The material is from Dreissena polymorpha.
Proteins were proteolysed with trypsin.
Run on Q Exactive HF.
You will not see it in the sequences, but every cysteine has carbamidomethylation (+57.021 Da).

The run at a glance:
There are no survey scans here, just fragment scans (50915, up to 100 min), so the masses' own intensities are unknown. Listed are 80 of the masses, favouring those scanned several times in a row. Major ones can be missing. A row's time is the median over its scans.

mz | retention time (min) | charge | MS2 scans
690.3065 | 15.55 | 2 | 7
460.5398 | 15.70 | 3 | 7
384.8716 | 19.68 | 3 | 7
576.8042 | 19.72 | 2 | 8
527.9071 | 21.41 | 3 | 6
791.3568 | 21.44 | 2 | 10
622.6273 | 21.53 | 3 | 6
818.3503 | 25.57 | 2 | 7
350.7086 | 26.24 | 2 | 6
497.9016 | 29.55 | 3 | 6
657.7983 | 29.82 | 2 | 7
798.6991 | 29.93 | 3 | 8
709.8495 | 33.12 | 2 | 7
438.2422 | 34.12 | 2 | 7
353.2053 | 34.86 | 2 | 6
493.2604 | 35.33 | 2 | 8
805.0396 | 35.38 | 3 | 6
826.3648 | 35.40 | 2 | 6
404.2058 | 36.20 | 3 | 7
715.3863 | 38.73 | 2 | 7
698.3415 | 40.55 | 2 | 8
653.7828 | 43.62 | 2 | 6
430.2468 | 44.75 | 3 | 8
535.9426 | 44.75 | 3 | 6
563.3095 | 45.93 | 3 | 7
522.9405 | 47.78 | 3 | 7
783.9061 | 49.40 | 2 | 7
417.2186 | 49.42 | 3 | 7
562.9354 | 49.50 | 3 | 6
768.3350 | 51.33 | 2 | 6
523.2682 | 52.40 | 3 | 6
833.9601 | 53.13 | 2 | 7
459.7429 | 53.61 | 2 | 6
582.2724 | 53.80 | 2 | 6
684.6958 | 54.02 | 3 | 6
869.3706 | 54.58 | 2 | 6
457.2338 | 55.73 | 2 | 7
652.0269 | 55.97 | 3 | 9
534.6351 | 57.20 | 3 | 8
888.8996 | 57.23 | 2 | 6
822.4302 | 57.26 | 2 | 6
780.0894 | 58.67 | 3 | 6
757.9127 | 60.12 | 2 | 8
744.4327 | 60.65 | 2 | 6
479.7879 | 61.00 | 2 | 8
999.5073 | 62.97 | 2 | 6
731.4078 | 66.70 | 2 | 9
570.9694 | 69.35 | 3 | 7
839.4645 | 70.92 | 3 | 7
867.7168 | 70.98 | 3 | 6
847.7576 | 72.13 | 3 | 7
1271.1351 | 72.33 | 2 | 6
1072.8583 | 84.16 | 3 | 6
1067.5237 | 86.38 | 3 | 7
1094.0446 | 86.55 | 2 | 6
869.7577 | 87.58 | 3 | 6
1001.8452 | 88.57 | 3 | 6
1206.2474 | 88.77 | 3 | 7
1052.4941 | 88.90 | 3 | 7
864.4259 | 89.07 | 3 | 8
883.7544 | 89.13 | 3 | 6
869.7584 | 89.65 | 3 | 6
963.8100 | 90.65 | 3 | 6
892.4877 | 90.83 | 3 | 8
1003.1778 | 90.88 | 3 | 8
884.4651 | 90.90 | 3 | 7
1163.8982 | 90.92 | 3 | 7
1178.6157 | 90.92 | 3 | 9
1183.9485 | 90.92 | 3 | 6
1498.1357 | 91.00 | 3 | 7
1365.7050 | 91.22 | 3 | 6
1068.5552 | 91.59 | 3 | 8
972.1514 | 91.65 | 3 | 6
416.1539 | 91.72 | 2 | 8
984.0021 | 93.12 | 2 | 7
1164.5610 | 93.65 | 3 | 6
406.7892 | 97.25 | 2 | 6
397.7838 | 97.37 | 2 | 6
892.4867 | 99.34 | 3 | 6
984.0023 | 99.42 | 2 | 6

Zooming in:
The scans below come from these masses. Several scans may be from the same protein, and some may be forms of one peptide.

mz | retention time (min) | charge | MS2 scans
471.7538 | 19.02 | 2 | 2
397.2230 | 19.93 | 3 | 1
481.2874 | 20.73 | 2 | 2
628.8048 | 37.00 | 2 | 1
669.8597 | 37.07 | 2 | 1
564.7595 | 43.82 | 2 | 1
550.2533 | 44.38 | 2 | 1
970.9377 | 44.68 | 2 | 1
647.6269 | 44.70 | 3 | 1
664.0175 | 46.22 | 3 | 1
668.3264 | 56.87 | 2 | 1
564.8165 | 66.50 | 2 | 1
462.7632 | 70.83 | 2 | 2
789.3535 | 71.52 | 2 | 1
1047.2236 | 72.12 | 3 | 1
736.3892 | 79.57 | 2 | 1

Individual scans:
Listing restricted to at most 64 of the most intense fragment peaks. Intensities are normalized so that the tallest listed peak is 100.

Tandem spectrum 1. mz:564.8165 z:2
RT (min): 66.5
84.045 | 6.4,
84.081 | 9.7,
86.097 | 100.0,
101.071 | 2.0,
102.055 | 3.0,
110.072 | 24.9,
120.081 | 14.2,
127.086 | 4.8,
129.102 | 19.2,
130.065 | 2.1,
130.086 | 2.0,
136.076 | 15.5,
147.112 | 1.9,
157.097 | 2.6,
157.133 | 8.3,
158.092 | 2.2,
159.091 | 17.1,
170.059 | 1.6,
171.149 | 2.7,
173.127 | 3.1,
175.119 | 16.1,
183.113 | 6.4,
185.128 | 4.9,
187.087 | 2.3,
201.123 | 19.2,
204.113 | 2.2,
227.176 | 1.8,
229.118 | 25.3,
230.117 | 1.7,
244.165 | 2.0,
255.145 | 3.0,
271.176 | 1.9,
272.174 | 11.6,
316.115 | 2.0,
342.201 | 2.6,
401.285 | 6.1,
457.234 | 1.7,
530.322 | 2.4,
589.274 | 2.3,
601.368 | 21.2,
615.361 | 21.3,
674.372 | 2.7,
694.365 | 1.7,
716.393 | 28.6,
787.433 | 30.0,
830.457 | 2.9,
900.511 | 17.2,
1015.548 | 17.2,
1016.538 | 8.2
Top hit: IDLADAEIIR
P(correct): 0.99
Source protein: Uncharacterized protein (DPMN_061560, A0A9D4C832)
Interpreted peaks:
84.045 | 6.4 imm(E-18),
84.081 | 9.7 unassigned,
86.097 | 100.0 imm(L/I),
101.071 | 2.0 unassigned,
102.055 | 3.0 imm(E),
110.072 | 24.9 unassigned,
120.081 | 14.2 unassigned,
127.086 | 4.8 unassigned,
129.102 | 19.2 unassigned,
130.065 | 2.1 unassigned,
130.086 | 2.0 unassigned,
136.076 | 15.5 unassigned,
147.112 | 1.9 unassigned,
157.097 | 2.6 unassigned,
157.133 | 8.3 int. LA-28,
158.092 | 2.2 y1-17,
159.091 | 17.1 unassigned,
170.059 | 1.6 unassigned,
171.149 | 2.7 unassigned,
173.127 | 3.1 unassigned,
175.119 | 16.1 y1,
183.113 | 6.4 unassigned,
185.128 | 4.9 int. LA,
187.087 | 2.3 unassigned,
201.123 | 19.2 a2,
204.113 | 2.2 unassigned,
227.176 | 1.8 int. II,
229.118 | 25.3 b2,
230.117 | 1.7 unassigned,
244.165 | 2.0 unassigned,
255.145 | 3.0 unassigned,
271.176 | 1.9 y2-17,
272.174 | 11.6 unassigned,
316.115 | 2.0 int. DAE,
342.201 | 2.6 b3,
401.285 | 6.1 y3,
457.234 | 1.7 unassigned,
530.322 | 2.4 y4,
589.274 | 2.3 unassigned,
601.368 | 21.2 y5,
615.361 | 21.3 unassigned,
674.372 | 2.7 unassigned,
694.365 | 1.7 unassigned,
716.393 | 28.6 y6,
787.433 | 30.0 y7,
830.457 | 2.9 unassigned,
900.511 | 17.2 y8,
1015.548 | 17.2 y9,
1016.538 | 8.2 unassigned

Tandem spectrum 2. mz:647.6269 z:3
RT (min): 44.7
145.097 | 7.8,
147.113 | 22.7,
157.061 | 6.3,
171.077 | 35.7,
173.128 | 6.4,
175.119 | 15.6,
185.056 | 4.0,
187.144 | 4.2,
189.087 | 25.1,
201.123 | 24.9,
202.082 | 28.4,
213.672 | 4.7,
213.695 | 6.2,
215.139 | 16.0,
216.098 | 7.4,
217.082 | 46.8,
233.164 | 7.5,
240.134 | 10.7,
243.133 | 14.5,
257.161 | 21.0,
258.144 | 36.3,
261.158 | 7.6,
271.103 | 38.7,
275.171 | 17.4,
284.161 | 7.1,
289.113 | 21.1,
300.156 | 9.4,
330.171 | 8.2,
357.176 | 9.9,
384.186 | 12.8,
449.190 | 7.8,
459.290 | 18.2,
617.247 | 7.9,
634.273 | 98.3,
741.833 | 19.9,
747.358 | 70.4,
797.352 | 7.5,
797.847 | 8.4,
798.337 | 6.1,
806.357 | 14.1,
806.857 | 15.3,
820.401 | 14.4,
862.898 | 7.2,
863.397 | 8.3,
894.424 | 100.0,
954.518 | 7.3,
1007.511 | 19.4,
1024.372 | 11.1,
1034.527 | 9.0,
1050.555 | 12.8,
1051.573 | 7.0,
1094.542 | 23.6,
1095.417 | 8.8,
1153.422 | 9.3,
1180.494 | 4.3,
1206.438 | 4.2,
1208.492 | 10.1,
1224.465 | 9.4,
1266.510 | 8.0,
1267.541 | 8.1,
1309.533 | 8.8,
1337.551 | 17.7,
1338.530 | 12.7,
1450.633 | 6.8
Top hit: TDIETNCDDRFDALQK
P(correct): 0.90
Source protein: Uncharacterized protein (DPMN_061560, A0A9D4C832)
Interpreted peaks:
145.097 | 7.8 unassigned,
147.113 | 22.7 y1,
157.061 | 6.3 unassigned,
171.077 | 35.7 unassigned,
173.128 | 6.4 unassigned,
175.119 | 15.6 unassigned,
185.056 | 4.0 unassigned,
187.144 | 4.2 unassigned,
189.087 | 25.1 a2,
201.123 | 24.9 unassigned,
202.082 | 28.4 unassigned,
213.672 | 4.7 unassigned,
213.695 | 6.2 unassigned,
215.139 | 16.0 unassigned,
216.098 | 7.4 unassigned,
217.082 | 46.8 b2,
233.164 | 7.5 unassigned,
240.134 | 10.7 unassigned,
243.133 | 14.5 unassigned,
257.161 | 21.0 y2-18,
258.144 | 36.3 y2-17,
261.158 | 7.6 unassigned,
271.103 | 38.7 unassigned,
275.171 | 17.4 y2,
284.161 | 7.1 unassigned,
289.113 | 21.1 unassigned,
300.156 | 9.4 int. DAL,
330.171 | 8.2 unassigned,
357.176 | 9.9 unassigned,
384.186 | 12.8 unassigned,
449.190 | 7.8 unassigned,
459.290 | 18.2 y4,
617.247 | 7.9 unassigned,
634.273 | 98.3 unassigned,
741.833 | 19.9 y12^2+,
747.358 | 70.4 unassigned,
797.352 | 7.5 y13-18^2+,
797.847 | 8.4 y13-17^2+,
798.337 | 6.1 unassigned,
806.357 | 14.1 y13^2+,
806.857 | 15.3 y13^2+ isotope,
820.401 | 14.4 unassigned,
862.898 | 7.2 y14^2+,
863.397 | 8.3 y14^2+ isotope,
894.424 | 100.0 unassigned,
954.518 | 7.3 unassigned,
1007.511 | 19.4 unassigned,
1024.372 | 11.1 unassigned,
1034.527 | 9.0 unassigned,
1050.555 | 12.8 unassigned,
1051.573 | 7.0 unassigned,
1094.542 | 23.6 unassigned,
1095.417 | 8.8 unassigned,
1153.422 | 9.3 unassigned,
1180.494 | 4.3 unassigned,
1206.438 | 4.2 unassigned,
1208.492 | 10.1 unassigned,
1224.465 | 9.4 unassigned,
1266.510 | 8.0 unassigned,
1267.541 | 8.1 unassigned,
1309.533 | 8.8 unassigned,
1337.551 | 17.7 unassigned,
1338.530 | 12.7 unassigned,
1450.633 | 6.8 unassigned
Another precursor seems to contribute: SNSLFIGQNCR/2 at m/z 648.31, with y1 175.12, b2 202.08, b3 289.11, y3 449.19, y5 634.27, y6 747.36, y7 894.42, y8 1007.51, y9 1094.54

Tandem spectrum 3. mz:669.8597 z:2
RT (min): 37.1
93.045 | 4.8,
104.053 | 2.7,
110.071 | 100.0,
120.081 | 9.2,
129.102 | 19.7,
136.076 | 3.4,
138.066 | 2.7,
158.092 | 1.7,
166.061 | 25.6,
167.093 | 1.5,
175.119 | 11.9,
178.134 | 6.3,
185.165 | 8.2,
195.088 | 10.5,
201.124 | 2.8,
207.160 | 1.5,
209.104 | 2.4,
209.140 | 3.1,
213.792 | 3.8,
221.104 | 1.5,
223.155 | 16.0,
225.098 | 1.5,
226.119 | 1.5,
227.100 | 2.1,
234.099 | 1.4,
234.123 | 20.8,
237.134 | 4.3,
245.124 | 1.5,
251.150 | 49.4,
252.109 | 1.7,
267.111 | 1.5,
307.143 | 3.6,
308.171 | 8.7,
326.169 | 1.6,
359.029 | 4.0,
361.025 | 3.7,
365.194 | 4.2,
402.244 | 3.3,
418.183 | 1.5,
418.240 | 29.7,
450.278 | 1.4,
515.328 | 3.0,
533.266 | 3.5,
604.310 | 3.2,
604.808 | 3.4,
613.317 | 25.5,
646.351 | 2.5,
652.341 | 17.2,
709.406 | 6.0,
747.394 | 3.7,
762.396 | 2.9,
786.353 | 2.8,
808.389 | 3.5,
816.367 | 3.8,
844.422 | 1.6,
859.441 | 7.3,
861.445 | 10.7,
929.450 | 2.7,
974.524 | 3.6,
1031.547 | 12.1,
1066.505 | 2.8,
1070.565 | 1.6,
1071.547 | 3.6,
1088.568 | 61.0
Top hit: LHGGLNTLDGVSR
P(correct): 0.99
Source protein: Uncharacterized protein (DPMN_061560, A0A9D4C832)
Interpreted peaks:
93.045 | 4.8 unassigned,
104.053 | 2.7 unassigned,
110.071 | 100.0 imm(H),
120.081 | 9.2 unassigned,
129.102 | 19.7 unassigned,
136.076 | 3.4 unassigned,
138.066 | 2.7 unassigned,
158.092 | 1.7 y1-17,
166.061 | 25.6 unassigned,
167.093 | 1.5 int. HG-28,
175.119 | 11.9 y1,
178.134 | 6.3 unassigned,
185.165 | 8.2 unassigned,
195.088 | 10.5 int. HG,
201.124 | 2.8 unassigned,
207.160 | 1.5 unassigned,
209.104 | 2.4 unassigned,
209.140 | 3.1 unassigned,
213.792 | 3.8 unassigned,
221.104 | 1.5 unassigned,
223.155 | 16.0 a2,
225.098 | 1.5 unassigned,
226.119 | 1.5 unassigned,
227.100 | 2.1 unassigned,
234.099 | 1.4 unassigned,
234.123 | 20.8 unassigned,
237.134 | 4.3 unassigned,
245.124 | 1.5 y2-17,
251.150 | 49.4 b2,
252.109 | 1.7 int. HGG,
267.111 | 1.5 unassigned,
307.143 | 3.6 unassigned,
308.171 | 8.7 b3,
326.169 | 1.6 unassigned,
359.029 | 4.0 unassigned,
361.025 | 3.7 unassigned,
365.194 | 4.2 b4,
402.244 | 3.3 unassigned,
418.183 | 1.5 unassigned,
418.240 | 29.7 y4,
450.278 | 1.4 unassigned,
515.328 | 3.0 unassigned,
533.266 | 3.5 y5,
604.310 | 3.2 y12-18^2+,
604.808 | 3.4 y12-17^2+,
613.317 | 25.5 y12^2+,
646.351 | 2.5 y6,
652.341 | 17.2 unassigned,
709.406 | 6.0 unassigned,
747.394 | 3.7 y7,
762.396 | 2.9 unassigned,
786.353 | 2.8 unassigned,
808.389 | 3.5 unassigned,
816.367 | 3.8 unassigned,
844.422 | 1.6 y8-17,
859.441 | 7.3 unassigned,
861.445 | 10.7 y8,
929.450 | 2.7 unassigned,
974.524 | 3.6 y9,
1031.547 | 12.1 y10,
1066.505 | 2.8 unassigned,
1070.565 | 1.6 y11-18,
1071.547 | 3.6 y11-17,
1088.568 | 61.0 y11

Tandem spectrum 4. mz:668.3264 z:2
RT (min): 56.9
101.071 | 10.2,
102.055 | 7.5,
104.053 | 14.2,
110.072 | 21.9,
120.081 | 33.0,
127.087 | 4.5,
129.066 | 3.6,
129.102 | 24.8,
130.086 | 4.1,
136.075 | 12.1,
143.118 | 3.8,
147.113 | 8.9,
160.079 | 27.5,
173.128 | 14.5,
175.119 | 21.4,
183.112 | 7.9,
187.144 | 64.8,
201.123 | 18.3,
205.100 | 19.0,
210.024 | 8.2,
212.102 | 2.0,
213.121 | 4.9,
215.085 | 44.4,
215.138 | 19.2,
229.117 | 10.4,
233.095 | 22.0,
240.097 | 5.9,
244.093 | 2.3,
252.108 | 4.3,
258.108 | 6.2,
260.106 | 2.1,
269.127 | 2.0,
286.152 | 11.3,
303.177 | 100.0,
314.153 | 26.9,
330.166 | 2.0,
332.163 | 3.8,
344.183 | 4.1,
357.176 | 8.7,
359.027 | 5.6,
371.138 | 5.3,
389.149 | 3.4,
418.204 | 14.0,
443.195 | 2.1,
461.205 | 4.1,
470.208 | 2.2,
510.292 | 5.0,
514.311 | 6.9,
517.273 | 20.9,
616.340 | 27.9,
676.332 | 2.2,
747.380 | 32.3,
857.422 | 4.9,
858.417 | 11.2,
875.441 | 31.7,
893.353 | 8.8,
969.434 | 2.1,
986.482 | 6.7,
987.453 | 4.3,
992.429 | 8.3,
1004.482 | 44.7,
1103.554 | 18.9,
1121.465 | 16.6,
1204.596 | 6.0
Top hit: MTVEQMVVDQR
P(correct): 0.99
Source protein: Uncharacterized protein (DPMN_061560, A0A9D4C832)
Interpreted peaks:
101.071 | 10.2 imm(Q),
102.055 | 7.5 imm(E),
104.053 | 14.2 imm(M),
110.072 | 21.9 unassigned,
120.081 | 33.0 unassigned,
127.087 | 4.5 unassigned,
129.066 | 3.6 unassigned,
129.102 | 24.8 unassigned,
130.086 | 4.1 unassigned,
136.075 | 12.1 unassigned,
143.118 | 3.8 unassigned,
147.113 | 8.9 unassigned,
160.079 | 27.5 unassigned,
173.128 | 14.5 int. TV-28,
175.119 | 21.4 y1,
183.112 | 7.9 int. TV-18,
187.144 | 64.8 unassigned,
201.123 | 18.3 int. TV,
205.100 | 19.0 a2,
210.024 | 8.2 unassigned,
212.102 | 2.0 unassigned,
213.121 | 4.9 unassigned,
215.085 | 44.4 b2-18,
215.138 | 19.2 unassigned,
229.117 | 10.4 int. VE,
233.095 | 22.0 b2,
240.097 | 5.9 int. EQ-18,
244.093 | 2.3 int. DQ,
252.108 | 4.3 unassigned,
258.108 | 6.2 int. EQ,
260.106 | 2.1 int. QM,
269.127 | 2.0 unassigned,
286.152 | 11.3 y2-17,
303.177 | 100.0 y2,
314.153 | 26.9 b3-18,
330.166 | 2.0 int. TVE,
332.163 | 3.8 b3,
344.183 | 4.1 unassigned,
357.176 | 8.7 int. VEQ,
359.027 | 5.6 unassigned,
371.138 | 5.3 int. EQM-18,
389.149 | 3.4 int. EQM,
418.204 | 14.0 y3,
443.195 | 2.1 b4-18,
461.205 | 4.1 b4,
470.208 | 2.2 unassigned,
510.292 | 5.0 unassigned,
514.311 | 6.9 unassigned,
517.273 | 20.9 y4,
616.340 | 27.9 y5,
676.332 | 2.2 unassigned,
747.380 | 32.3 y6,
857.422 | 4.9 y7-18,
858.417 | 11.2 y7-17,
875.441 | 31.7 y7,
893.353 | 8.8 unassigned,
969.434 | 2.1 unassigned,
986.482 | 6.7 unassigned,
987.453 | 4.3 y8-17,
992.429 | 8.3 unassigned,
1004.482 | 44.7 y8,
1103.554 | 18.9 y9,
1121.465 | 16.6 unassigned,
1204.596 | 6.0 y10

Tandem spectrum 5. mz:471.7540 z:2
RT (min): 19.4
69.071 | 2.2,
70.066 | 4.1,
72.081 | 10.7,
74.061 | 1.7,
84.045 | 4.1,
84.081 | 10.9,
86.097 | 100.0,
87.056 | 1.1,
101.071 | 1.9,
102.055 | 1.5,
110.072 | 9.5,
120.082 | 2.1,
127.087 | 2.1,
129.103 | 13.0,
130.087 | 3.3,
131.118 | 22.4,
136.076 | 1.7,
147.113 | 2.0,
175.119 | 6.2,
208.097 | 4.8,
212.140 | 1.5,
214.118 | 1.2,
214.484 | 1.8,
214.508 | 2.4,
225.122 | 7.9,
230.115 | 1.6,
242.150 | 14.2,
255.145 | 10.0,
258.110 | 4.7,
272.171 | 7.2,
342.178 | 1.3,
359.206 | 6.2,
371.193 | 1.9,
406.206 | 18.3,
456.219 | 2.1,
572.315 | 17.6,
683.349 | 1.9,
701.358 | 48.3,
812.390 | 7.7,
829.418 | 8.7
Top hit: IQEVNSPR
P(correct): 0.99
Source protein: Uncharacterized protein (DPMN_061560, A0A9D4C832)
Interpreted peaks:
69.071 | 2.2 unassigned,
70.066 | 4.1 imm(P),
72.081 | 10.7 imm(V),
74.061 | 1.7 unassigned,
84.045 | 4.1 imm(E-18),
84.081 | 10.9 unassigned,
86.097 | 100.0 imm(L/I),
87.056 | 1.1 imm(N),
101.071 | 1.9 imm(Q),
102.055 | 1.5 imm(E),
110.072 | 9.5 unassigned,
120.082 | 2.1 unassigned,
127.087 | 2.1 unassigned,
129.103 | 13.0 unassigned,
130.087 | 3.3 unassigned,
131.118 | 22.4 unassigned,
136.076 | 1.7 unassigned,
147.113 | 2.0 unassigned,
175.119 | 6.2 y1,
208.097 | 4.8 unassigned,
212.140 | 1.5 unassigned,
214.118 | 1.2 int. VN,
214.484 | 1.8 unassigned,
214.508 | 2.4 unassigned,
225.122 | 7.9 b2-17,
230.115 | 1.6 int. QE-28,
242.150 | 14.2 b2,
255.145 | 10.0 y2-17,
258.110 | 4.7 int. QE,
272.171 | 7.2 y2,
342.178 | 1.3 y3-17,
359.206 | 6.2 y3,
371.193 | 1.9 b3,
406.206 | 18.3 y7-18^2+,
456.219 | 2.1 y4-17,
572.315 | 17.6 y5,
683.349 | 1.9 y6-18,
701.358 | 48.3 y6,
812.390 | 7.7 y7-17,
829.418 | 8.7 y7

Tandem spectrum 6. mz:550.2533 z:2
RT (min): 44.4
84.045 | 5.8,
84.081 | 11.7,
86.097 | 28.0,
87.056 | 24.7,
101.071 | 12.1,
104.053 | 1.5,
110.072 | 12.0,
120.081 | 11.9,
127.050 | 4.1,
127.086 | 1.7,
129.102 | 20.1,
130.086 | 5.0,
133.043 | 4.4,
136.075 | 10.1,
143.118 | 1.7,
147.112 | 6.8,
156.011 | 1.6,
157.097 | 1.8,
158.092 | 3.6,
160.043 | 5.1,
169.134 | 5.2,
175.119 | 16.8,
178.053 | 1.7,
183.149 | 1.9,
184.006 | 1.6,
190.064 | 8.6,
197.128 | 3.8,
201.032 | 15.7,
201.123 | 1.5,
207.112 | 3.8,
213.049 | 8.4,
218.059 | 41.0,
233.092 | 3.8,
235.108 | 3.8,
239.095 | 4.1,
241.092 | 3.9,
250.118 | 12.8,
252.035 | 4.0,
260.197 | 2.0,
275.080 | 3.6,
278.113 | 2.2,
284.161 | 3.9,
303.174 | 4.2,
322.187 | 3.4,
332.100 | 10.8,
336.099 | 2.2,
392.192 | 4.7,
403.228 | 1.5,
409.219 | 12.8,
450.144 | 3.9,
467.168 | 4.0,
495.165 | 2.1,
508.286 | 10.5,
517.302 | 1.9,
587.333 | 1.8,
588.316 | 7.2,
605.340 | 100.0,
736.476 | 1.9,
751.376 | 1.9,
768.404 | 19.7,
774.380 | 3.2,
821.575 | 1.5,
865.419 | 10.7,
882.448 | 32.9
Top hit: GCNYPVSFR
P(correct): 0.99
Source protein: KY-like immunoglobulin-like domain-containing protein (DPMN_098175, A0A9D4LBM9)
Interpreted peaks:
84.045 | 5.8 unassigned,
84.081 | 11.7 unassigned,
86.097 | 28.0 unassigned,
87.056 | 24.7 imm(N),
101.071 | 12.1 unassigned,
104.053 | 1.5 unassigned,
110.072 | 12.0 unassigned,
120.081 | 11.9 imm(F),
127.050 | 4.1 unassigned,
127.086 | 1.7 unassigned,
129.102 | 20.1 unassigned,
130.086 | 5.0 unassigned,
133.043 | 4.4 imm(C(cam)),
136.075 | 10.1 imm(Y),
143.118 | 1.7 unassigned,
147.112 | 6.8 unassigned,
156.011 | 1.6 unassigned,
157.097 | 1.8 unassigned,
158.092 | 3.6 y1-17,
160.043 | 5.1 unassigned,
169.134 | 5.2 int. PV-28,
175.119 | 16.8 y1,
178.053 | 1.7 unassigned,
183.149 | 1.9 unassigned,
184.006 | 1.6 unassigned,
190.064 | 8.6 a2,
197.128 | 3.8 int. PV,
201.032 | 15.7 unassigned,
201.123 | 1.5 unassigned,
207.112 | 3.8 int. SF-28,
213.049 | 8.4 unassigned,
218.059 | 41.0 b2,
233.092 | 3.8 unassigned,
235.108 | 3.8 int. SF,
239.095 | 4.1 unassigned,
241.092 | 3.9 unassigned,
250.118 | 12.8 int. NY-28,
252.035 | 4.0 unassigned,
260.197 | 2.0 unassigned,
275.080 | 3.6 int. CN,
278.113 | 2.2 int. NY,
284.161 | 3.9 int. PVS,
303.174 | 4.2 y5^2+,
322.187 | 3.4 y2,
332.100 | 10.8 b3,
336.099 | 2.2 unassigned,
392.192 | 4.7 y3-17,
403.228 | 1.5 unassigned,
409.219 | 12.8 y3,
450.144 | 3.9 unassigned,
467.168 | 4.0 a4,
495.165 | 2.1 b4,
508.286 | 10.5 y4,
517.302 | 1.9 unassigned,
587.333 | 1.8 y5-18,
588.316 | 7.2 y5-17,
605.340 | 100.0 y5,
736.476 | 1.9 unassigned,
751.376 | 1.9 y6-17,
768.404 | 19.7 y6,
774.380 | 3.2 unassigned,
821.575 | 1.5 unassigned,
865.419 | 10.7 y7-17,
882.448 | 32.9 y7

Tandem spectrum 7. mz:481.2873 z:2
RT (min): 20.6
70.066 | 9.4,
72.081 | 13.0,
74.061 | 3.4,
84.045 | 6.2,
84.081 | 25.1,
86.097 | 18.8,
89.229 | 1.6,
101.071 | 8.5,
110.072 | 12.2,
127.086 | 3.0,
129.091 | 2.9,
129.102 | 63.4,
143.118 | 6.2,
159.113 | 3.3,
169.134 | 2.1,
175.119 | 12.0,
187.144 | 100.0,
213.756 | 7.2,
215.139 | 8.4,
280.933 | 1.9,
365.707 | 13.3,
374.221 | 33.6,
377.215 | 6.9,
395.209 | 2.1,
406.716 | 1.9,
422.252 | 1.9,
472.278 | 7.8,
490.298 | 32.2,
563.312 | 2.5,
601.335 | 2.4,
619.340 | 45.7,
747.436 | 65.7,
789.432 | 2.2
Top hit: TIKELTTR
P(correct): 0.99
Source protein: Uncharacterized protein (DPMN_061560, A0A9D4C832)
Interpreted peaks:
70.066 | 9.4 unassigned,
72.081 | 13.0 unassigned,
74.061 | 3.4 a1,
84.045 | 6.2 imm(E-18),
84.081 | 25.1 imm(K-17),
86.097 | 18.8 imm(L/I),
89.229 | 1.6 unassigned,
101.071 | 8.5 unassigned,
110.072 | 12.2 unassigned,
127.086 | 3.0 unassigned,
129.091 | 2.9 unassigned,
129.102 | 63.4 unassigned,
143.118 | 6.2 unassigned,
159.113 | 3.3 unassigned,
169.134 | 2.1 unassigned,
175.119 | 12.0 y1,
187.144 | 100.0 a2,
213.756 | 7.2 unassigned,
215.139 | 8.4 b2,
280.933 | 1.9 unassigned,
365.707 | 13.3 y6-17^2+,
374.221 | 33.6 y6^2+,
377.215 | 6.9 y3,
395.209 | 2.1 unassigned,
406.716 | 1.9 unassigned,
422.252 | 1.9 y7-17^2+,
472.278 | 7.8 b4,
490.298 | 32.2 y4,
563.312 | 2.5 unassigned,
601.335 | 2.4 y5-18,
619.340 | 45.7 y5,
747.436 | 65.7 y6,
789.432 | 2.2 unassigned

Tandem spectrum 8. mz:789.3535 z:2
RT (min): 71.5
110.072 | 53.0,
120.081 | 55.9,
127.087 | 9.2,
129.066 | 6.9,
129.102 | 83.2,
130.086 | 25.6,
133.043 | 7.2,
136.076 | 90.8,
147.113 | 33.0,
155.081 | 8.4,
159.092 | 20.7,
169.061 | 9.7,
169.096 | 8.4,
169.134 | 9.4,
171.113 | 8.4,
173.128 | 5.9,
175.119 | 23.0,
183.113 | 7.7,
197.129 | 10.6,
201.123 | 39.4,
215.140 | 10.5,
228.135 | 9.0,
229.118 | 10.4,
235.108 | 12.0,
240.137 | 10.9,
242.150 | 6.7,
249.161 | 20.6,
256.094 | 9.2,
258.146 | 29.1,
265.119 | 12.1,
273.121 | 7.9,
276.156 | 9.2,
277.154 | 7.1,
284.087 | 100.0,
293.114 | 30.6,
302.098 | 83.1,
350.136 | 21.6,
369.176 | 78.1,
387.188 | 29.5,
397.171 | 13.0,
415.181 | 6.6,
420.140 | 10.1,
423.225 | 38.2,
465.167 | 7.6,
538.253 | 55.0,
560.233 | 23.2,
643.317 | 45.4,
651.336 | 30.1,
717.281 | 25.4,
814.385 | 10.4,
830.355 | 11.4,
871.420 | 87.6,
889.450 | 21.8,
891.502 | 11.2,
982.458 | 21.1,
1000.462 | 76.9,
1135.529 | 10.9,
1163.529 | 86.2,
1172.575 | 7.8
Top hit: EGDIYEGYIDFEK
P(correct): 0.99
Source protein: KY-like immunoglobulin-like domain-containing protein (DPMN_098175, A0A9D4LBM9)
Interpreted peaks:
110.072 | 53.0 unassigned,
120.081 | 55.9 imm(F),
127.087 | 9.2 unassigned,
129.066 | 6.9 unassigned,
129.102 | 83.2 y1-18,
130.086 | 25.6 y1-17,
133.043 | 7.2 unassigned,
136.076 | 90.8 imm(Y),
147.113 | 33.0 y1,
155.081 | 8.4 unassigned,
159.092 | 20.7 unassigned,
169.061 | 9.7 b2-18,
169.096 | 8.4 unassigned,
169.134 | 9.4 unassigned,
171.113 | 8.4 unassigned,
173.128 | 5.9 unassigned,
175.119 | 23.0 unassigned,
183.113 | 7.7 unassigned,
197.129 | 10.6 unassigned,
201.123 | 39.4 int. DI-28,
215.140 | 10.5 unassigned,
228.135 | 9.0 unassigned,
229.118 | 10.4 int. DI,
235.108 | 12.0 unassigned,
240.137 | 10.9 unassigned,
242.150 | 6.7 unassigned,
249.161 | 20.6 int. IY-28,
256.094 | 9.2 unassigned,
258.146 | 29.1 y2-18,
265.119 | 12.1 int. YE-28,
273.121 | 7.9 unassigned,
276.156 | 9.2 y2,
277.154 | 7.1 int. IY,
284.087 | 100.0 b3-18,
293.114 | 30.6 int. YE,
302.098 | 83.1 b3,
350.136 | 21.6 int. YEG,
369.176 | 78.1 unassigned,
387.188 | 29.5 a4,
397.171 | 13.0 b4-18,
415.181 | 6.6 b4,
420.140 | 10.1 unassigned,
423.225 | 38.2 y3,
465.167 | 7.6 unassigned,
538.253 | 55.0 y4,
560.233 | 23.2 b5-18,
643.317 | 45.4 unassigned,
651.336 | 30.1 y5,
717.281 | 25.4 unassigned,
814.385 | 10.4 unassigned,
830.355 | 11.4 unassigned,
871.420 | 87.6 y7,
889.450 | 21.8 unassigned,
891.502 | 11.2 unassigned,
982.458 | 21.1 y8-18,
1000.462 | 76.9 y8,
1135.529 | 10.9 unassigned,
1163.529 | 86.2 y9,
1172.575 | 7.8 unassigned

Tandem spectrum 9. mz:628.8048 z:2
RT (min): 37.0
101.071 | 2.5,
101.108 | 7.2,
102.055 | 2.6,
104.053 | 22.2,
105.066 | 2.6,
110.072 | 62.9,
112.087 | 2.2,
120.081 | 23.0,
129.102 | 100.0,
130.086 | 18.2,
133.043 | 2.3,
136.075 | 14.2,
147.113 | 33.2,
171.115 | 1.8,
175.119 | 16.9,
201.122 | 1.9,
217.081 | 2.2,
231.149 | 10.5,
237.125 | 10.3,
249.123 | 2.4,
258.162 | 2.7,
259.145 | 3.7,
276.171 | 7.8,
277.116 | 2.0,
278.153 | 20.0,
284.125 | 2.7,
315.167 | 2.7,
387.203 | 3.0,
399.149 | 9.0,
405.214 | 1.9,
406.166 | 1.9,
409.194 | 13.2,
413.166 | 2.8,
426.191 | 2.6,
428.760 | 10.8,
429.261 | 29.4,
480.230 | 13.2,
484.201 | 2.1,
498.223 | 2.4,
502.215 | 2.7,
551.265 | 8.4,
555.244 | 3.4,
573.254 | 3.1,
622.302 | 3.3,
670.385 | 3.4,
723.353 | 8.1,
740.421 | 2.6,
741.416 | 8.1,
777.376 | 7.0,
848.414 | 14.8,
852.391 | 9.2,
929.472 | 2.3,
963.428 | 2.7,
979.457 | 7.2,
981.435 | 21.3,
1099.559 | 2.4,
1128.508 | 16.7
Top hit: KFEETAAAMMK
P(correct): 0.99
Source protein: Uncharacterized protein (DPMN_061560, A0A9D4C832)
Interpreted peaks:
101.071 | 2.5 unassigned,
101.108 | 7.2 a1,
102.055 | 2.6 imm(E),
104.053 | 22.2 imm(M),
105.066 | 2.6 unassigned,
110.072 | 62.9 unassigned,
112.087 | 2.2 unassigned,
120.081 | 23.0 imm(F),
129.102 | 100.0 y1-18,
130.086 | 18.2 y1-17,
133.043 | 2.3 unassigned,
136.075 | 14.2 unassigned,
147.113 | 33.2 y1,
171.115 | 1.8 unassigned,
175.119 | 16.9 unassigned,
201.122 | 1.9 unassigned,
217.081 | 2.2 unassigned,
231.149 | 10.5 unassigned,
237.125 | 10.3 unassigned,
249.123 | 2.4 int. FE-28,
258.162 | 2.7 b2-18,
259.145 | 3.7 b2-17,
276.171 | 7.8 b2,
277.116 | 2.0 int. FE,
278.153 | 20.0 y2,
284.125 | 2.7 unassigned,
315.167 | 2.7 int. TAAA,
387.203 | 3.0 b3-18,
399.149 | 9.0 unassigned,
405.214 | 1.9 b3,
406.166 | 1.9 unassigned,
409.194 | 13.2 y3,
413.166 | 2.8 unassigned,
426.191 | 2.6 unassigned,
428.760 | 10.8 unassigned,
429.261 | 29.4 unassigned,
480.230 | 13.2 y4,
484.201 | 2.1 unassigned,
498.223 | 2.4 unassigned,
502.215 | 2.7 unassigned,
551.265 | 8.4 y5,
555.244 | 3.4 unassigned,
573.254 | 3.1 unassigned,
622.302 | 3.3 y6,
670.385 | 3.4 unassigned,
723.353 | 8.1 y7,
740.421 | 2.6 unassigned,
741.416 | 8.1 unassigned,
777.376 | 7.0 b7,
848.414 | 14.8 b8,
852.391 | 9.2 y8,
929.472 | 2.3 unassigned,
963.428 | 2.7 y9-18,
979.457 | 7.2 b9,
981.435 | 21.3 y9,
1099.559 | 2.4 unassigned,
1128.508 | 16.7 y10

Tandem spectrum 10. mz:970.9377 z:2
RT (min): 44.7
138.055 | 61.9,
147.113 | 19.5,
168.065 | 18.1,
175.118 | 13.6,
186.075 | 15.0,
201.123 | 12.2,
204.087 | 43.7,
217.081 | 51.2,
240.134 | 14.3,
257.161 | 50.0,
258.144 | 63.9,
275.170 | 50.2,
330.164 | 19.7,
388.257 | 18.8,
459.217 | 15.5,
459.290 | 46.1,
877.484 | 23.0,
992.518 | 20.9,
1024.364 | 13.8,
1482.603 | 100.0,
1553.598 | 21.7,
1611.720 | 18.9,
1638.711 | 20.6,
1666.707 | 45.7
Same neutral mass as scan 2, in a different charge state and at about the same time. The peaks in common include scan 2's b2, y1, y2 and y4.
Top hit: TDIETNCDDRFDALQK
P(correct): 0.99
Source protein: Uncharacterized protein (DPMN_061560, A0A9D4C832)
Interpreted peaks:
138.055 | 61.9 unassigned,
147.113 | 19.5 y1,
168.065 | 18.1 unassigned,
175.118 | 13.6 unassigned,
186.075 | 15.0 unassigned,
201.123 | 12.2 unassigned,
204.087 | 43.7 unassigned,
217.081 | 51.2 b2,
240.134 | 14.3 unassigned,
257.161 | 50.0 y2-18,
258.144 | 63.9 y2-17,
275.170 | 50.2 y2,
330.164 | 19.7 b3,
388.257 | 18.8 y3,
459.217 | 15.5 b4,
459.290 | 46.1 y4,
877.484 | 23.0 y7,
992.518 | 20.9 y8,
1024.364 | 13.8 unassigned,
1482.603 | 100.0 b12,
1553.598 | 21.7 b13,
1611.720 | 18.9 y13,
1638.711 | 20.6 a14,
1666.707 | 45.7 b14

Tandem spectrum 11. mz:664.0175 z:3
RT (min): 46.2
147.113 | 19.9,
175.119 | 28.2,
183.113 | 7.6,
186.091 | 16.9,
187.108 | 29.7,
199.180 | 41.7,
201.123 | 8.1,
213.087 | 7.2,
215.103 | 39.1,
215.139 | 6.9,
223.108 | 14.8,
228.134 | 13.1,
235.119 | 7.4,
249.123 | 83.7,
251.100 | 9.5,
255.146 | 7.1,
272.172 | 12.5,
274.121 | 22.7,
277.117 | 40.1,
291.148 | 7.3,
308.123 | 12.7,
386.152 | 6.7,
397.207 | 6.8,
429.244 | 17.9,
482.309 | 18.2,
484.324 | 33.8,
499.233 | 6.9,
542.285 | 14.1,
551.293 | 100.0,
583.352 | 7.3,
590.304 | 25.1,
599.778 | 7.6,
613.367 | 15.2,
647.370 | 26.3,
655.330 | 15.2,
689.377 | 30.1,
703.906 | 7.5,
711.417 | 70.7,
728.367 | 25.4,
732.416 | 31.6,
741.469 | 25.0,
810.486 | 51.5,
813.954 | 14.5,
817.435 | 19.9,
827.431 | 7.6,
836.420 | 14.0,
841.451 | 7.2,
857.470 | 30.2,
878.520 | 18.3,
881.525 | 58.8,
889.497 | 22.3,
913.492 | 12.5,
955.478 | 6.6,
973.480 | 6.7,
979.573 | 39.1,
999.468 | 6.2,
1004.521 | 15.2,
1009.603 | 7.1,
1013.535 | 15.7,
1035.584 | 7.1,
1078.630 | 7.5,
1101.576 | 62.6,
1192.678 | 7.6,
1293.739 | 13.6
Top hit: FESYGLTNVTHKEPVIR
P(correct): 0.99
Source protein: KY-like immunoglobulin-like domain-containing protein (DPMN_098175, A0A9D4LBM9)
Interpreted peaks:
147.113 | 19.9 unassigned,
175.119 | 28.2 y1,
183.113 | 7.6 unassigned,
186.091 | 16.9 unassigned,
187.108 | 29.7 unassigned,
199.180 | 41.7 unassigned,
201.123 | 8.1 unassigned,
213.087 | 7.2 unassigned,
215.103 | 39.1 unassigned,
215.139 | 6.9 unassigned,
223.108 | 14.8 unassigned,
228.134 | 13.1 unassigned,
235.119 | 7.4 unassigned,
249.123 | 83.7 a2,
251.100 | 9.5 unassigned,
255.146 | 7.1 unassigned,
272.172 | 12.5 unassigned,
274.121 | 22.7 unassigned,
277.117 | 40.1 b2,
291.148 | 7.3 unassigned,
308.123 | 12.7 int. SYG,
386.152 | 6.7 unassigned,
397.207 | 6.8 unassigned,
429.244 | 17.9 unassigned,
482.309 | 18.2 unassigned,
484.324 | 33.8 y4,
499.233 | 6.9 unassigned,
542.285 | 14.1 unassigned,
551.293 | 100.0 unassigned,
583.352 | 7.3 unassigned,
590.304 | 25.1 unassigned,
599.778 | 7.6 unassigned,
613.367 | 15.2 y5,
647.370 | 26.3 y11^2+,
655.330 | 15.2 unassigned,
689.377 | 30.1 unassigned,
703.906 | 7.5 y12^2+,
711.417 | 70.7 unassigned,
728.367 | 25.4 unassigned,
732.416 | 31.6 y13^2+,
741.469 | 25.0 y6,
810.486 | 51.5 unassigned,
813.954 | 14.5 y14^2+,
817.435 | 19.9 unassigned,
827.431 | 7.6 unassigned,
836.420 | 14.0 unassigned,
841.451 | 7.2 unassigned,
857.470 | 30.2 y15^2+,
878.520 | 18.3 y7,
881.525 | 58.8 unassigned,
889.497 | 22.3 unassigned,
913.492 | 12.5 y16-17^2+,
955.478 | 6.6 unassigned,
973.480 | 6.7 unassigned,
979.573 | 39.1 y8,
999.468 | 6.2 unassigned,
1004.521 | 15.2 unassigned,
1009.603 | 7.1 unassigned,
1013.535 | 15.7 unassigned,
1035.584 | 7.1 unassigned,
1078.630 | 7.5 y9,
1101.576 | 62.6 unassigned,
1192.678 | 7.6 y10,
1293.739 | 13.6 y11

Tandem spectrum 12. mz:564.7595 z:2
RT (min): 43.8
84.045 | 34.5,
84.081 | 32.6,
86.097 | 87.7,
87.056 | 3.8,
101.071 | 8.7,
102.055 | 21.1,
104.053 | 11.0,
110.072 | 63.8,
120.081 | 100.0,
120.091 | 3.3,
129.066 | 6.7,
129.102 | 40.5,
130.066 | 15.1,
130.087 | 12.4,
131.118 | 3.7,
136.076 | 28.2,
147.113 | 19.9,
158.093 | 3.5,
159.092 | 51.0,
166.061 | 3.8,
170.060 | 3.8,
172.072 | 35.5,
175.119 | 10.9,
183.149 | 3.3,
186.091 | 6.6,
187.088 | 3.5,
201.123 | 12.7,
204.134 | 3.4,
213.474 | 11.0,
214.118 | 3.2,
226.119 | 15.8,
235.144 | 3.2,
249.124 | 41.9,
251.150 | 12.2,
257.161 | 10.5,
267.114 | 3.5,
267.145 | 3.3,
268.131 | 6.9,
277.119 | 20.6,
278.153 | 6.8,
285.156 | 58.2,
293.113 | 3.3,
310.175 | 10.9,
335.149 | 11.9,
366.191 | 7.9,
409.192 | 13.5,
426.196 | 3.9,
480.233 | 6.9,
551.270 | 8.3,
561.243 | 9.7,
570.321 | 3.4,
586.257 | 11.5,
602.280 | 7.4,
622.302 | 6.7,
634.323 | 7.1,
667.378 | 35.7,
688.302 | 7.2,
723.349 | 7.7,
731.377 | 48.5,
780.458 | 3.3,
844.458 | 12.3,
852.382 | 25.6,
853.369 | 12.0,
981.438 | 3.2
Relative to scan 9, this peptide measures about 128.09 Da lighter. Shared peaks include scan 9's y2, y3, y4, y5, y6, y7, y8 and y9. Shifted by that mass: scan 9's b3 to 277.12 (b2 here).
Top hit: FEETAAAMMK
P(correct): 0.99
Source protein: Uncharacterized protein (DPMN_061560, A0A9D4C832)
Interpreted peaks:
84.045 | 34.5 imm(E-18),
84.081 | 32.6 imm(K-17),
86.097 | 87.7 unassigned,
87.056 | 3.8 unassigned,
101.071 | 8.7 unassigned,
102.055 | 21.1 imm(E),
104.053 | 11.0 imm(M),
110.072 | 63.8 unassigned,
120.081 | 100.0 imm(F),
120.091 | 3.3 unassigned,
129.066 | 6.7 unassigned,
129.102 | 40.5 y1-18,
130.066 | 15.1 unassigned,
130.087 | 12.4 y1-17,
131.118 | 3.7 unassigned,
136.076 | 28.2 unassigned,
147.113 | 19.9 y1,
158.093 | 3.5 unassigned,
159.092 | 51.0 unassigned,
166.061 | 3.8 unassigned,
170.060 | 3.8 unassigned,
172.072 | 35.5 unassigned,
175.119 | 10.9 unassigned,
183.149 | 3.3 unassigned,
186.091 | 6.6 unassigned,
187.088 | 3.5 unassigned,
201.123 | 12.7 unassigned,
204.134 | 3.4 unassigned,
213.474 | 11.0 unassigned,
214.118 | 3.2 int. AAA,
226.119 | 15.8 unassigned,
235.144 | 3.2 unassigned,
249.124 | 41.9 a2,
251.150 | 12.2 unassigned,
257.161 | 10.5 unassigned,
267.114 | 3.5 unassigned,
267.145 | 3.3 unassigned,
268.131 | 6.9 unassigned,
277.119 | 20.6 b2,
278.153 | 6.8 y2,
285.156 | 58.2 unassigned,
293.113 | 3.3 unassigned,
310.175 | 10.9 unassigned,
335.149 | 11.9 unassigned,
366.191 | 7.9 unassigned,
409.192 | 13.5 y3,
426.196 | 3.9 unassigned,
480.233 | 6.9 y4,
551.270 | 8.3 y5,
561.243 | 9.7 unassigned,
570.321 | 3.4 unassigned,
586.257 | 11.5 unassigned,
602.280 | 7.4 unassigned,
622.302 | 6.7 y6,
634.323 | 7.1 unassigned,
667.378 | 35.7 unassigned,
688.302 | 7.2 unassigned,
723.349 | 7.7 y7,
731.377 | 48.5 unassigned,
780.458 | 3.3 unassigned,
844.458 | 12.3 unassigned,
852.382 | 25.6 y8,
853.369 | 12.0 unassigned,
981.438 | 3.2 y9
Another precursor seems to contribute: NGILPPVM(+15.99)SGK/2 at m/z 564.81, with b2 172.07, y2 204.13, b3 285.16, y6 634.32, y7 731.38, y8 844.46

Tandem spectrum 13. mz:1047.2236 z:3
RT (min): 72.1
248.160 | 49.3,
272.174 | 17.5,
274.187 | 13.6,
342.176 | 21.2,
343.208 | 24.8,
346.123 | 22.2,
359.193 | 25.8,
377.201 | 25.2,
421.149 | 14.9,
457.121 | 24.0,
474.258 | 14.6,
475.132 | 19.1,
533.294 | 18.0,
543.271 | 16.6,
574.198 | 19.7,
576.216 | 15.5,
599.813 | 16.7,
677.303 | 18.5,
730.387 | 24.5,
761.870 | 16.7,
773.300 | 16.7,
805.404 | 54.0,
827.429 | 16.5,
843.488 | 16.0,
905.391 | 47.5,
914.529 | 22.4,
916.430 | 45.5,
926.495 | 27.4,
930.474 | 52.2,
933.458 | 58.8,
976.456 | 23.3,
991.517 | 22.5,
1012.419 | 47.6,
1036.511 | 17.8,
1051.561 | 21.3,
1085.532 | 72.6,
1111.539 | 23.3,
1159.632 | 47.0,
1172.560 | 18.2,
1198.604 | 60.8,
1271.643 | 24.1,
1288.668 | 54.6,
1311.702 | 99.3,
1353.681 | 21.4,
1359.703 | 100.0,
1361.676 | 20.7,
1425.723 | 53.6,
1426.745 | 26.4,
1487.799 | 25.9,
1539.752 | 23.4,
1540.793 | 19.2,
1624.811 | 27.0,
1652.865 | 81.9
Top hit: LVENTERNELINNLKAELLQSNAGVETK
P(correct): 0.70
Other candidates: LVENTERNELINNLKAELIQSNAGVETK (confidence 0.30)
The sequence fits with Ile and with Leu.
Source protein: Uncharacterized protein (DPMN_061560, A0A9D4C832)
Interpreted peaks (best match):
248.160 | 49.3 y2,
272.174 | 17.5 unassigned,
274.187 | 13.6 unassigned,
342.176 | 21.2 int. INN,
343.208 | 24.8 unassigned,
346.123 | 22.2 unassigned,
359.193 | 25.8 y3-18,
377.201 | 25.2 y3,
421.149 | 14.9 unassigned,
457.121 | 24.0 unassigned,
474.258 | 14.6 unassigned,
475.132 | 19.1 unassigned,
533.294 | 18.0 y5,
543.271 | 16.6 b9^2+,
574.198 | 19.7 unassigned,
576.216 | 15.5 unassigned,
599.813 | 16.7 b10^2+,
677.303 | 18.5 unassigned,
730.387 | 24.5 unassigned,
761.870 | 16.7 b13-17^2+,
773.300 | 16.7 unassigned,
805.404 | 54.0 y8,
827.429 | 16.5 unassigned,
843.488 | 16.0 unassigned,
905.391 | 47.5 unassigned,
914.529 | 22.4 unassigned,
916.430 | 45.5 y9-17,
926.495 | 27.4 b16^2+,
930.474 | 52.2 unassigned,
933.458 | 58.8 y9,
976.456 | 23.3 unassigned,
991.517 | 22.5 unassigned,
1012.419 | 47.6 unassigned,
1036.511 | 17.8 unassigned,
1051.561 | 21.3 unassigned,
1085.532 | 72.6 b9,
1111.539 | 23.3 unassigned,
1159.632 | 47.0 y11,
1172.560 | 18.2 unassigned,
1198.604 | 60.8 b10,
1271.643 | 24.1 y12-17,
1288.668 | 54.6 y12,
1311.702 | 99.3 b11,
1353.681 | 21.4 unassigned,
1359.703 | 100.0 y13,
1361.676 | 20.7 unassigned,
1425.723 | 53.6 b12,
1426.745 | 26.4 unassigned,
1487.799 | 25.9 y14,
1539.752 | 23.4 b13,
1540.793 | 19.2 unassigned,
1624.811 | 27.0 unassigned,
1652.865 | 81.9 b14

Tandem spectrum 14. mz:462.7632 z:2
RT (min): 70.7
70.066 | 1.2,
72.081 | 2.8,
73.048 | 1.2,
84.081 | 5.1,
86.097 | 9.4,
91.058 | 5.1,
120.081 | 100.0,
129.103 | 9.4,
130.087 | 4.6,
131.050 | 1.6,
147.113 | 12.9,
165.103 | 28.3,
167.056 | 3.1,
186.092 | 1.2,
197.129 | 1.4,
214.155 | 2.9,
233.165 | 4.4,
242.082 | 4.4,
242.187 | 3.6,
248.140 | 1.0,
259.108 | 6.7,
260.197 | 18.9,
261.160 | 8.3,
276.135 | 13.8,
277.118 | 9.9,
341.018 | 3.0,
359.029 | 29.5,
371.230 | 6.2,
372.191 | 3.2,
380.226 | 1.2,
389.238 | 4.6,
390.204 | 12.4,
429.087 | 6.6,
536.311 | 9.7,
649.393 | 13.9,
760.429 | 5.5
Top hit: FQIFELK
P(correct): 0.90
Source protein: Uncharacterized protein (DPMN_061560, A0A9D4C832)
Interpreted peaks:
70.066 | 1.2 unassigned,
72.081 | 2.8 unassigned,
73.048 | 1.2 unassigned,
84.081 | 5.1 imm(K-17),
86.097 | 9.4 imm(L/I),
91.058 | 5.1 unassigned,
120.081 | 100.0 imm(F),
129.103 | 9.4 y1-18,
130.087 | 4.6 y1-17,
131.050 | 1.6 unassigned,
147.113 | 12.9 y1,
165.103 | 28.3 unassigned,
167.056 | 3.1 unassigned,
186.092 | 1.2 unassigned,
197.129 | 1.4 unassigned,
214.155 | 2.9 unassigned,
233.165 | 4.4 int. IF-28,
242.082 | 4.4 unassigned,
242.187 | 3.6 y2-18,
248.140 | 1.0 a2,
259.108 | 6.7 b2-17,
260.197 | 18.9 y2,
261.160 | 8.3 int. IF,
276.135 | 13.8 b2,
277.118 | 9.9 int. FE,
341.018 | 3.0 unassigned,
359.029 | 29.5 unassigned,
371.230 | 6.2 y3-18,
372.191 | 3.2 b3-17,
380.226 | 1.2 y6-18^2+,
389.238 | 4.6 y3,
390.204 | 12.4 int. IFE,
429.087 | 6.6 unassigned,
536.311 | 9.7 y4,
649.393 | 13.9 y5,
760.429 | 5.5 y6-17

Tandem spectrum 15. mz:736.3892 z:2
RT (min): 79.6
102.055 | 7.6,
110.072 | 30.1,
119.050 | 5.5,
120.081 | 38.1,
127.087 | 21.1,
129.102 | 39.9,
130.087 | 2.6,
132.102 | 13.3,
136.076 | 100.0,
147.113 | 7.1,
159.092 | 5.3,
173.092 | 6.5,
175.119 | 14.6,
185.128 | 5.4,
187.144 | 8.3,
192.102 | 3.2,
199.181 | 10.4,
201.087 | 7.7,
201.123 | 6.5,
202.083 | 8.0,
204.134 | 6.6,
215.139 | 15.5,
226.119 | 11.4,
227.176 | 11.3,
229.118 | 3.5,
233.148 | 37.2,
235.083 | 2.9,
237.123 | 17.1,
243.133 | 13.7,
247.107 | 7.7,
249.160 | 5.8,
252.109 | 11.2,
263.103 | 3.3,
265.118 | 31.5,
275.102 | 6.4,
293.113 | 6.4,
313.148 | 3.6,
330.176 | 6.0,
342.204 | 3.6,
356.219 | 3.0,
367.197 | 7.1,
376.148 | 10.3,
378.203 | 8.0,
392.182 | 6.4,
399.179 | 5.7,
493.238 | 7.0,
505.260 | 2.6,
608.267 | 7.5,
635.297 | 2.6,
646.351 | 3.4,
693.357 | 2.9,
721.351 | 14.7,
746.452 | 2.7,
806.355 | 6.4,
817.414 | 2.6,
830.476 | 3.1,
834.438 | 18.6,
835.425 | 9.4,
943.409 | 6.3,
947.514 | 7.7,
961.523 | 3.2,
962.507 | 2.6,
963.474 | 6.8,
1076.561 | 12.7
Top hit: SNKYDILLEYTL
P(correct): 0.99
Source protein: KY-like immunoglobulin-like domain-containing protein (DPMN_098175, A0A9D4LBM9)
Interpreted peaks:
102.055 | 7.6 imm(E),
110.072 | 30.1 unassigned,
119.050 | 5.5 unassigned,
120.081 | 38.1 unassigned,
127.087 | 21.1 unassigned,
129.102 | 39.9 unassigned,
130.087 | 2.6 unassigned,
132.102 | 13.3 y1,
136.076 | 100.0 imm(Y),
147.113 | 7.1 unassigned,
159.092 | 5.3 unassigned,
173.092 | 6.5 unassigned,
175.119 | 14.6 unassigned,
185.128 | 5.4 unassigned,
187.144 | 8.3 unassigned,
192.102 | 3.2 unassigned,
199.181 | 10.4 unassigned,
201.087 | 7.7 unassigned,
201.123 | 6.5 unassigned,
202.083 | 8.0 b2,
204.134 | 6.6 unassigned,
215.139 | 15.5 y2-18,
226.119 | 11.4 unassigned,
227.176 | 11.3 unassigned,
229.118 | 3.5 unassigned,
233.148 | 37.2 y2,
235.083 | 2.9 unassigned,
237.123 | 17.1 unassigned,
243.133 | 13.7 unassigned,
247.107 | 7.7 unassigned,
249.160 | 5.8 unassigned,
252.109 | 11.2 unassigned,
263.103 | 3.3 unassigned,
265.118 | 31.5 unassigned,
275.102 | 6.4 unassigned,
293.113 | 6.4 unassigned,
313.148 | 3.6 b3-17,
330.176 | 6.0 b3,
342.204 | 3.6 int. DIL,
356.219 | 3.0 int. LLE,
367.197 | 7.1 unassigned,
376.148 | 10.3 unassigned,
378.203 | 8.0 y3-18,
392.182 | 6.4 int. YDI,
399.179 | 5.7 unassigned,
493.238 | 7.0 b4,
505.260 | 2.6 unassigned,
608.267 | 7.5 b5,
635.297 | 2.6 unassigned,
646.351 | 3.4 unassigned,
693.357 | 2.9 a6,
721.351 | 14.7 b6,
746.452 | 2.7 unassigned,
806.355 | 6.4 unassigned,
817.414 | 2.6 b7-17,
830.476 | 3.1 unassigned,
834.438 | 18.6 b7,
835.425 | 9.4 unassigned,
943.409 | 6.3 unassigned,
947.514 | 7.7 b8,
961.523 | 3.2 y8-18,
962.507 | 2.6 unassigned,
963.474 | 6.8 unassigned,
1076.561 | 12.7 b9

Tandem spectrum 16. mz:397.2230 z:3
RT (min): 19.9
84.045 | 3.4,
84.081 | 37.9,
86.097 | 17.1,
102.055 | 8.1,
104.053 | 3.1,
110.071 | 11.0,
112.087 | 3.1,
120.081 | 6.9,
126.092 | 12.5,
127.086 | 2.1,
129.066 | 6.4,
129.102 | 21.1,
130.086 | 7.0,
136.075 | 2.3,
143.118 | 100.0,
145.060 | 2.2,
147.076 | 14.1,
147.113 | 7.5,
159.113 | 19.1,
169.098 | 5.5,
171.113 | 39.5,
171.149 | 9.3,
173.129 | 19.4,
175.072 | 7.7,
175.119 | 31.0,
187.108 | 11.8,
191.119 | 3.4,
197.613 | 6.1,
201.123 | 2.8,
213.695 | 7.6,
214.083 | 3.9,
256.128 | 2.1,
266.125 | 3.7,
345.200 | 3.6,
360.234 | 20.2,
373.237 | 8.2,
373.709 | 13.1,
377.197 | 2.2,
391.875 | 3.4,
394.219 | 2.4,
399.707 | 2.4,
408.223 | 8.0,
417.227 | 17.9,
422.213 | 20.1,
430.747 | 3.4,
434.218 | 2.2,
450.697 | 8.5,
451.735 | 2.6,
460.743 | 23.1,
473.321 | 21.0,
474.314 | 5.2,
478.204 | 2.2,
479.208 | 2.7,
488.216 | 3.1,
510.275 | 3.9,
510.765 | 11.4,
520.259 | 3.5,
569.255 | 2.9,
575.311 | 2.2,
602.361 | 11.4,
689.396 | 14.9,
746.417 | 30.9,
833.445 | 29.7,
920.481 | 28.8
Top hit: AVVSSGSELGKR
P(correct): 0.99
Source protein: Adenylate kinase (DPMN_022635, A0A9D4NPM8)
Interpreted peaks:
84.045 | 3.4 imm(E-18),
84.081 | 37.9 imm(K-17),
86.097 | 17.1 imm(L/I),
102.055 | 8.1 imm(E),
104.053 | 3.1 unassigned,
110.071 | 11.0 unassigned,
112.087 | 3.1 imm(R-17),
120.081 | 6.9 unassigned,
126.092 | 12.5 unassigned,
127.086 | 2.1 unassigned,
129.066 | 6.4 unassigned,
129.102 | 21.1 unassigned,
130.086 | 7.0 unassigned,
136.075 | 2.3 unassigned,
143.118 | 100.0 a2,
145.060 | 2.2 int. SG,
147.076 | 14.1 int. SS-28,
147.113 | 7.5 unassigned,
159.113 | 19.1 int. VS-28,
169.098 | 5.5 int. VS-18,
171.113 | 39.5 b2,
171.149 | 9.3 unassigned,
173.129 | 19.4 unassigned,
175.072 | 7.7 int. SS,
175.119 | 31.0 y1,
187.108 | 11.8 int. VS,
191.119 | 3.4 unassigned,
197.613 | 6.1 unassigned,
201.123 | 2.8 unassigned,
213.695 | 7.6 unassigned,
214.083 | 3.9 unassigned,
256.128 | 2.1 unassigned,
266.125 | 3.7 unassigned,
345.200 | 3.6 y6^2+,
360.234 | 20.2 y3,
373.237 | 8.2 unassigned,
373.709 | 13.1 y7^2+,
377.197 | 2.2 unassigned,
391.875 | 3.4 unassigned,
394.219 | 2.4 unassigned,
399.707 | 2.4 unassigned,
408.223 | 8.0 y8-18^2+,
417.227 | 17.9 y8^2+,
422.213 | 20.1 unassigned,
430.747 | 3.4 unassigned,
434.218 | 2.2 unassigned,
450.697 | 8.5 unassigned,
451.735 | 2.6 y9-18^2+,
460.743 | 23.1 y9^2+,
473.321 | 21.0 y4,
474.314 | 5.2 unassigned,
478.204 | 2.2 unassigned,
479.208 | 2.7 unassigned,
488.216 | 3.1 unassigned,
510.275 | 3.9 y10^2+,
510.765 | 11.4 unassigned,
520.259 | 3.5 unassigned,
569.255 | 2.9 unassigned,
575.311 | 2.2 unassigned,
602.361 | 11.4 y5,
689.396 | 14.9 y6,
746.417 | 30.9 y7,
833.445 | 29.7 y8,
920.481 | 28.8 y9

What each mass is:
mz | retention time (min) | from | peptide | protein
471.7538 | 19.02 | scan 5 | IQEVNSPR | Uncharacterized protein (A0A9D4C832)
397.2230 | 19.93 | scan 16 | AVVSSGSELGKR | Adenylate kinase (A0A9D4NPM8)
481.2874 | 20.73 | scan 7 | TIKELTTR | Uncharacterized protein (A0A9D4C832)
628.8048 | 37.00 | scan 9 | KFEETAAAMMK | Uncharacterized protein (A0A9D4C832)
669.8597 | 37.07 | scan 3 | LHGGLNTLDGVSR | Uncharacterized protein (A0A9D4C832)
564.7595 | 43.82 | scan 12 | FEETAAAMMK | Uncharacterized protein (A0A9D4C832)
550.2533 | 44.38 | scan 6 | GCNYPVSFR | KY-like immunoglobulin-like domain-containing protein (A0A9D4LBM9)
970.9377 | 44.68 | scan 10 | TDIETNCDDRFDALQK | Uncharacterized protein (A0A9D4C832)
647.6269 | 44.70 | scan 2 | TDIETNCDDRFDALQK | Uncharacterized protein (A0A9D4C832)
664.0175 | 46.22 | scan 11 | FESYGLTNVTHKEPVIR | KY-like immunoglobulin-like domain-containing protein (A0A9D4LBM9)
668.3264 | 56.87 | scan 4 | MTVEQMVVDQR | Uncharacterized protein (A0A9D4C832)
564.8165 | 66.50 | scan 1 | IDLADAEIIR | Uncharacterized protein (A0A9D4C832)
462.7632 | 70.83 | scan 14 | FQIFELK | Uncharacterized protein (A0A9D4C832)
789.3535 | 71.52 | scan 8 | EGDIYEGYIDFEK | KY-like immunoglobulin-like domain-containing protein (A0A9D4LBM9)
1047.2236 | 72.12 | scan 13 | LVENTERNELINNLKAELLQSNAGVETK (I or L uncertain) | Uncharacterized protein (A0A9D4C832)
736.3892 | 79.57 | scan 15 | SNKYDILLEYTL | KY-like immunoglobulin-like domain-containing protein (A0A9D4LBM9)

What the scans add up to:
- Scans 1, 2, 3, 4, 5, 7, 9, 10, 12, 13 and 14: 10 peptides of Uncharacterized protein (DPMN_061560, A0A9D4C832). These scans cover residues 51-68, 119-126, 132-158, 195-204, 217-244 and 306-326 of its 334 residues.
- Scans 6, 8, 11 and 15: 4 peptides of KY-like immunoglobulin-like domain-containing protein (DPMN_098175, A0A9D4LBM9). These scans cover residues 20-36, 151-159, 183-195 and 212-223 of its 223 residues.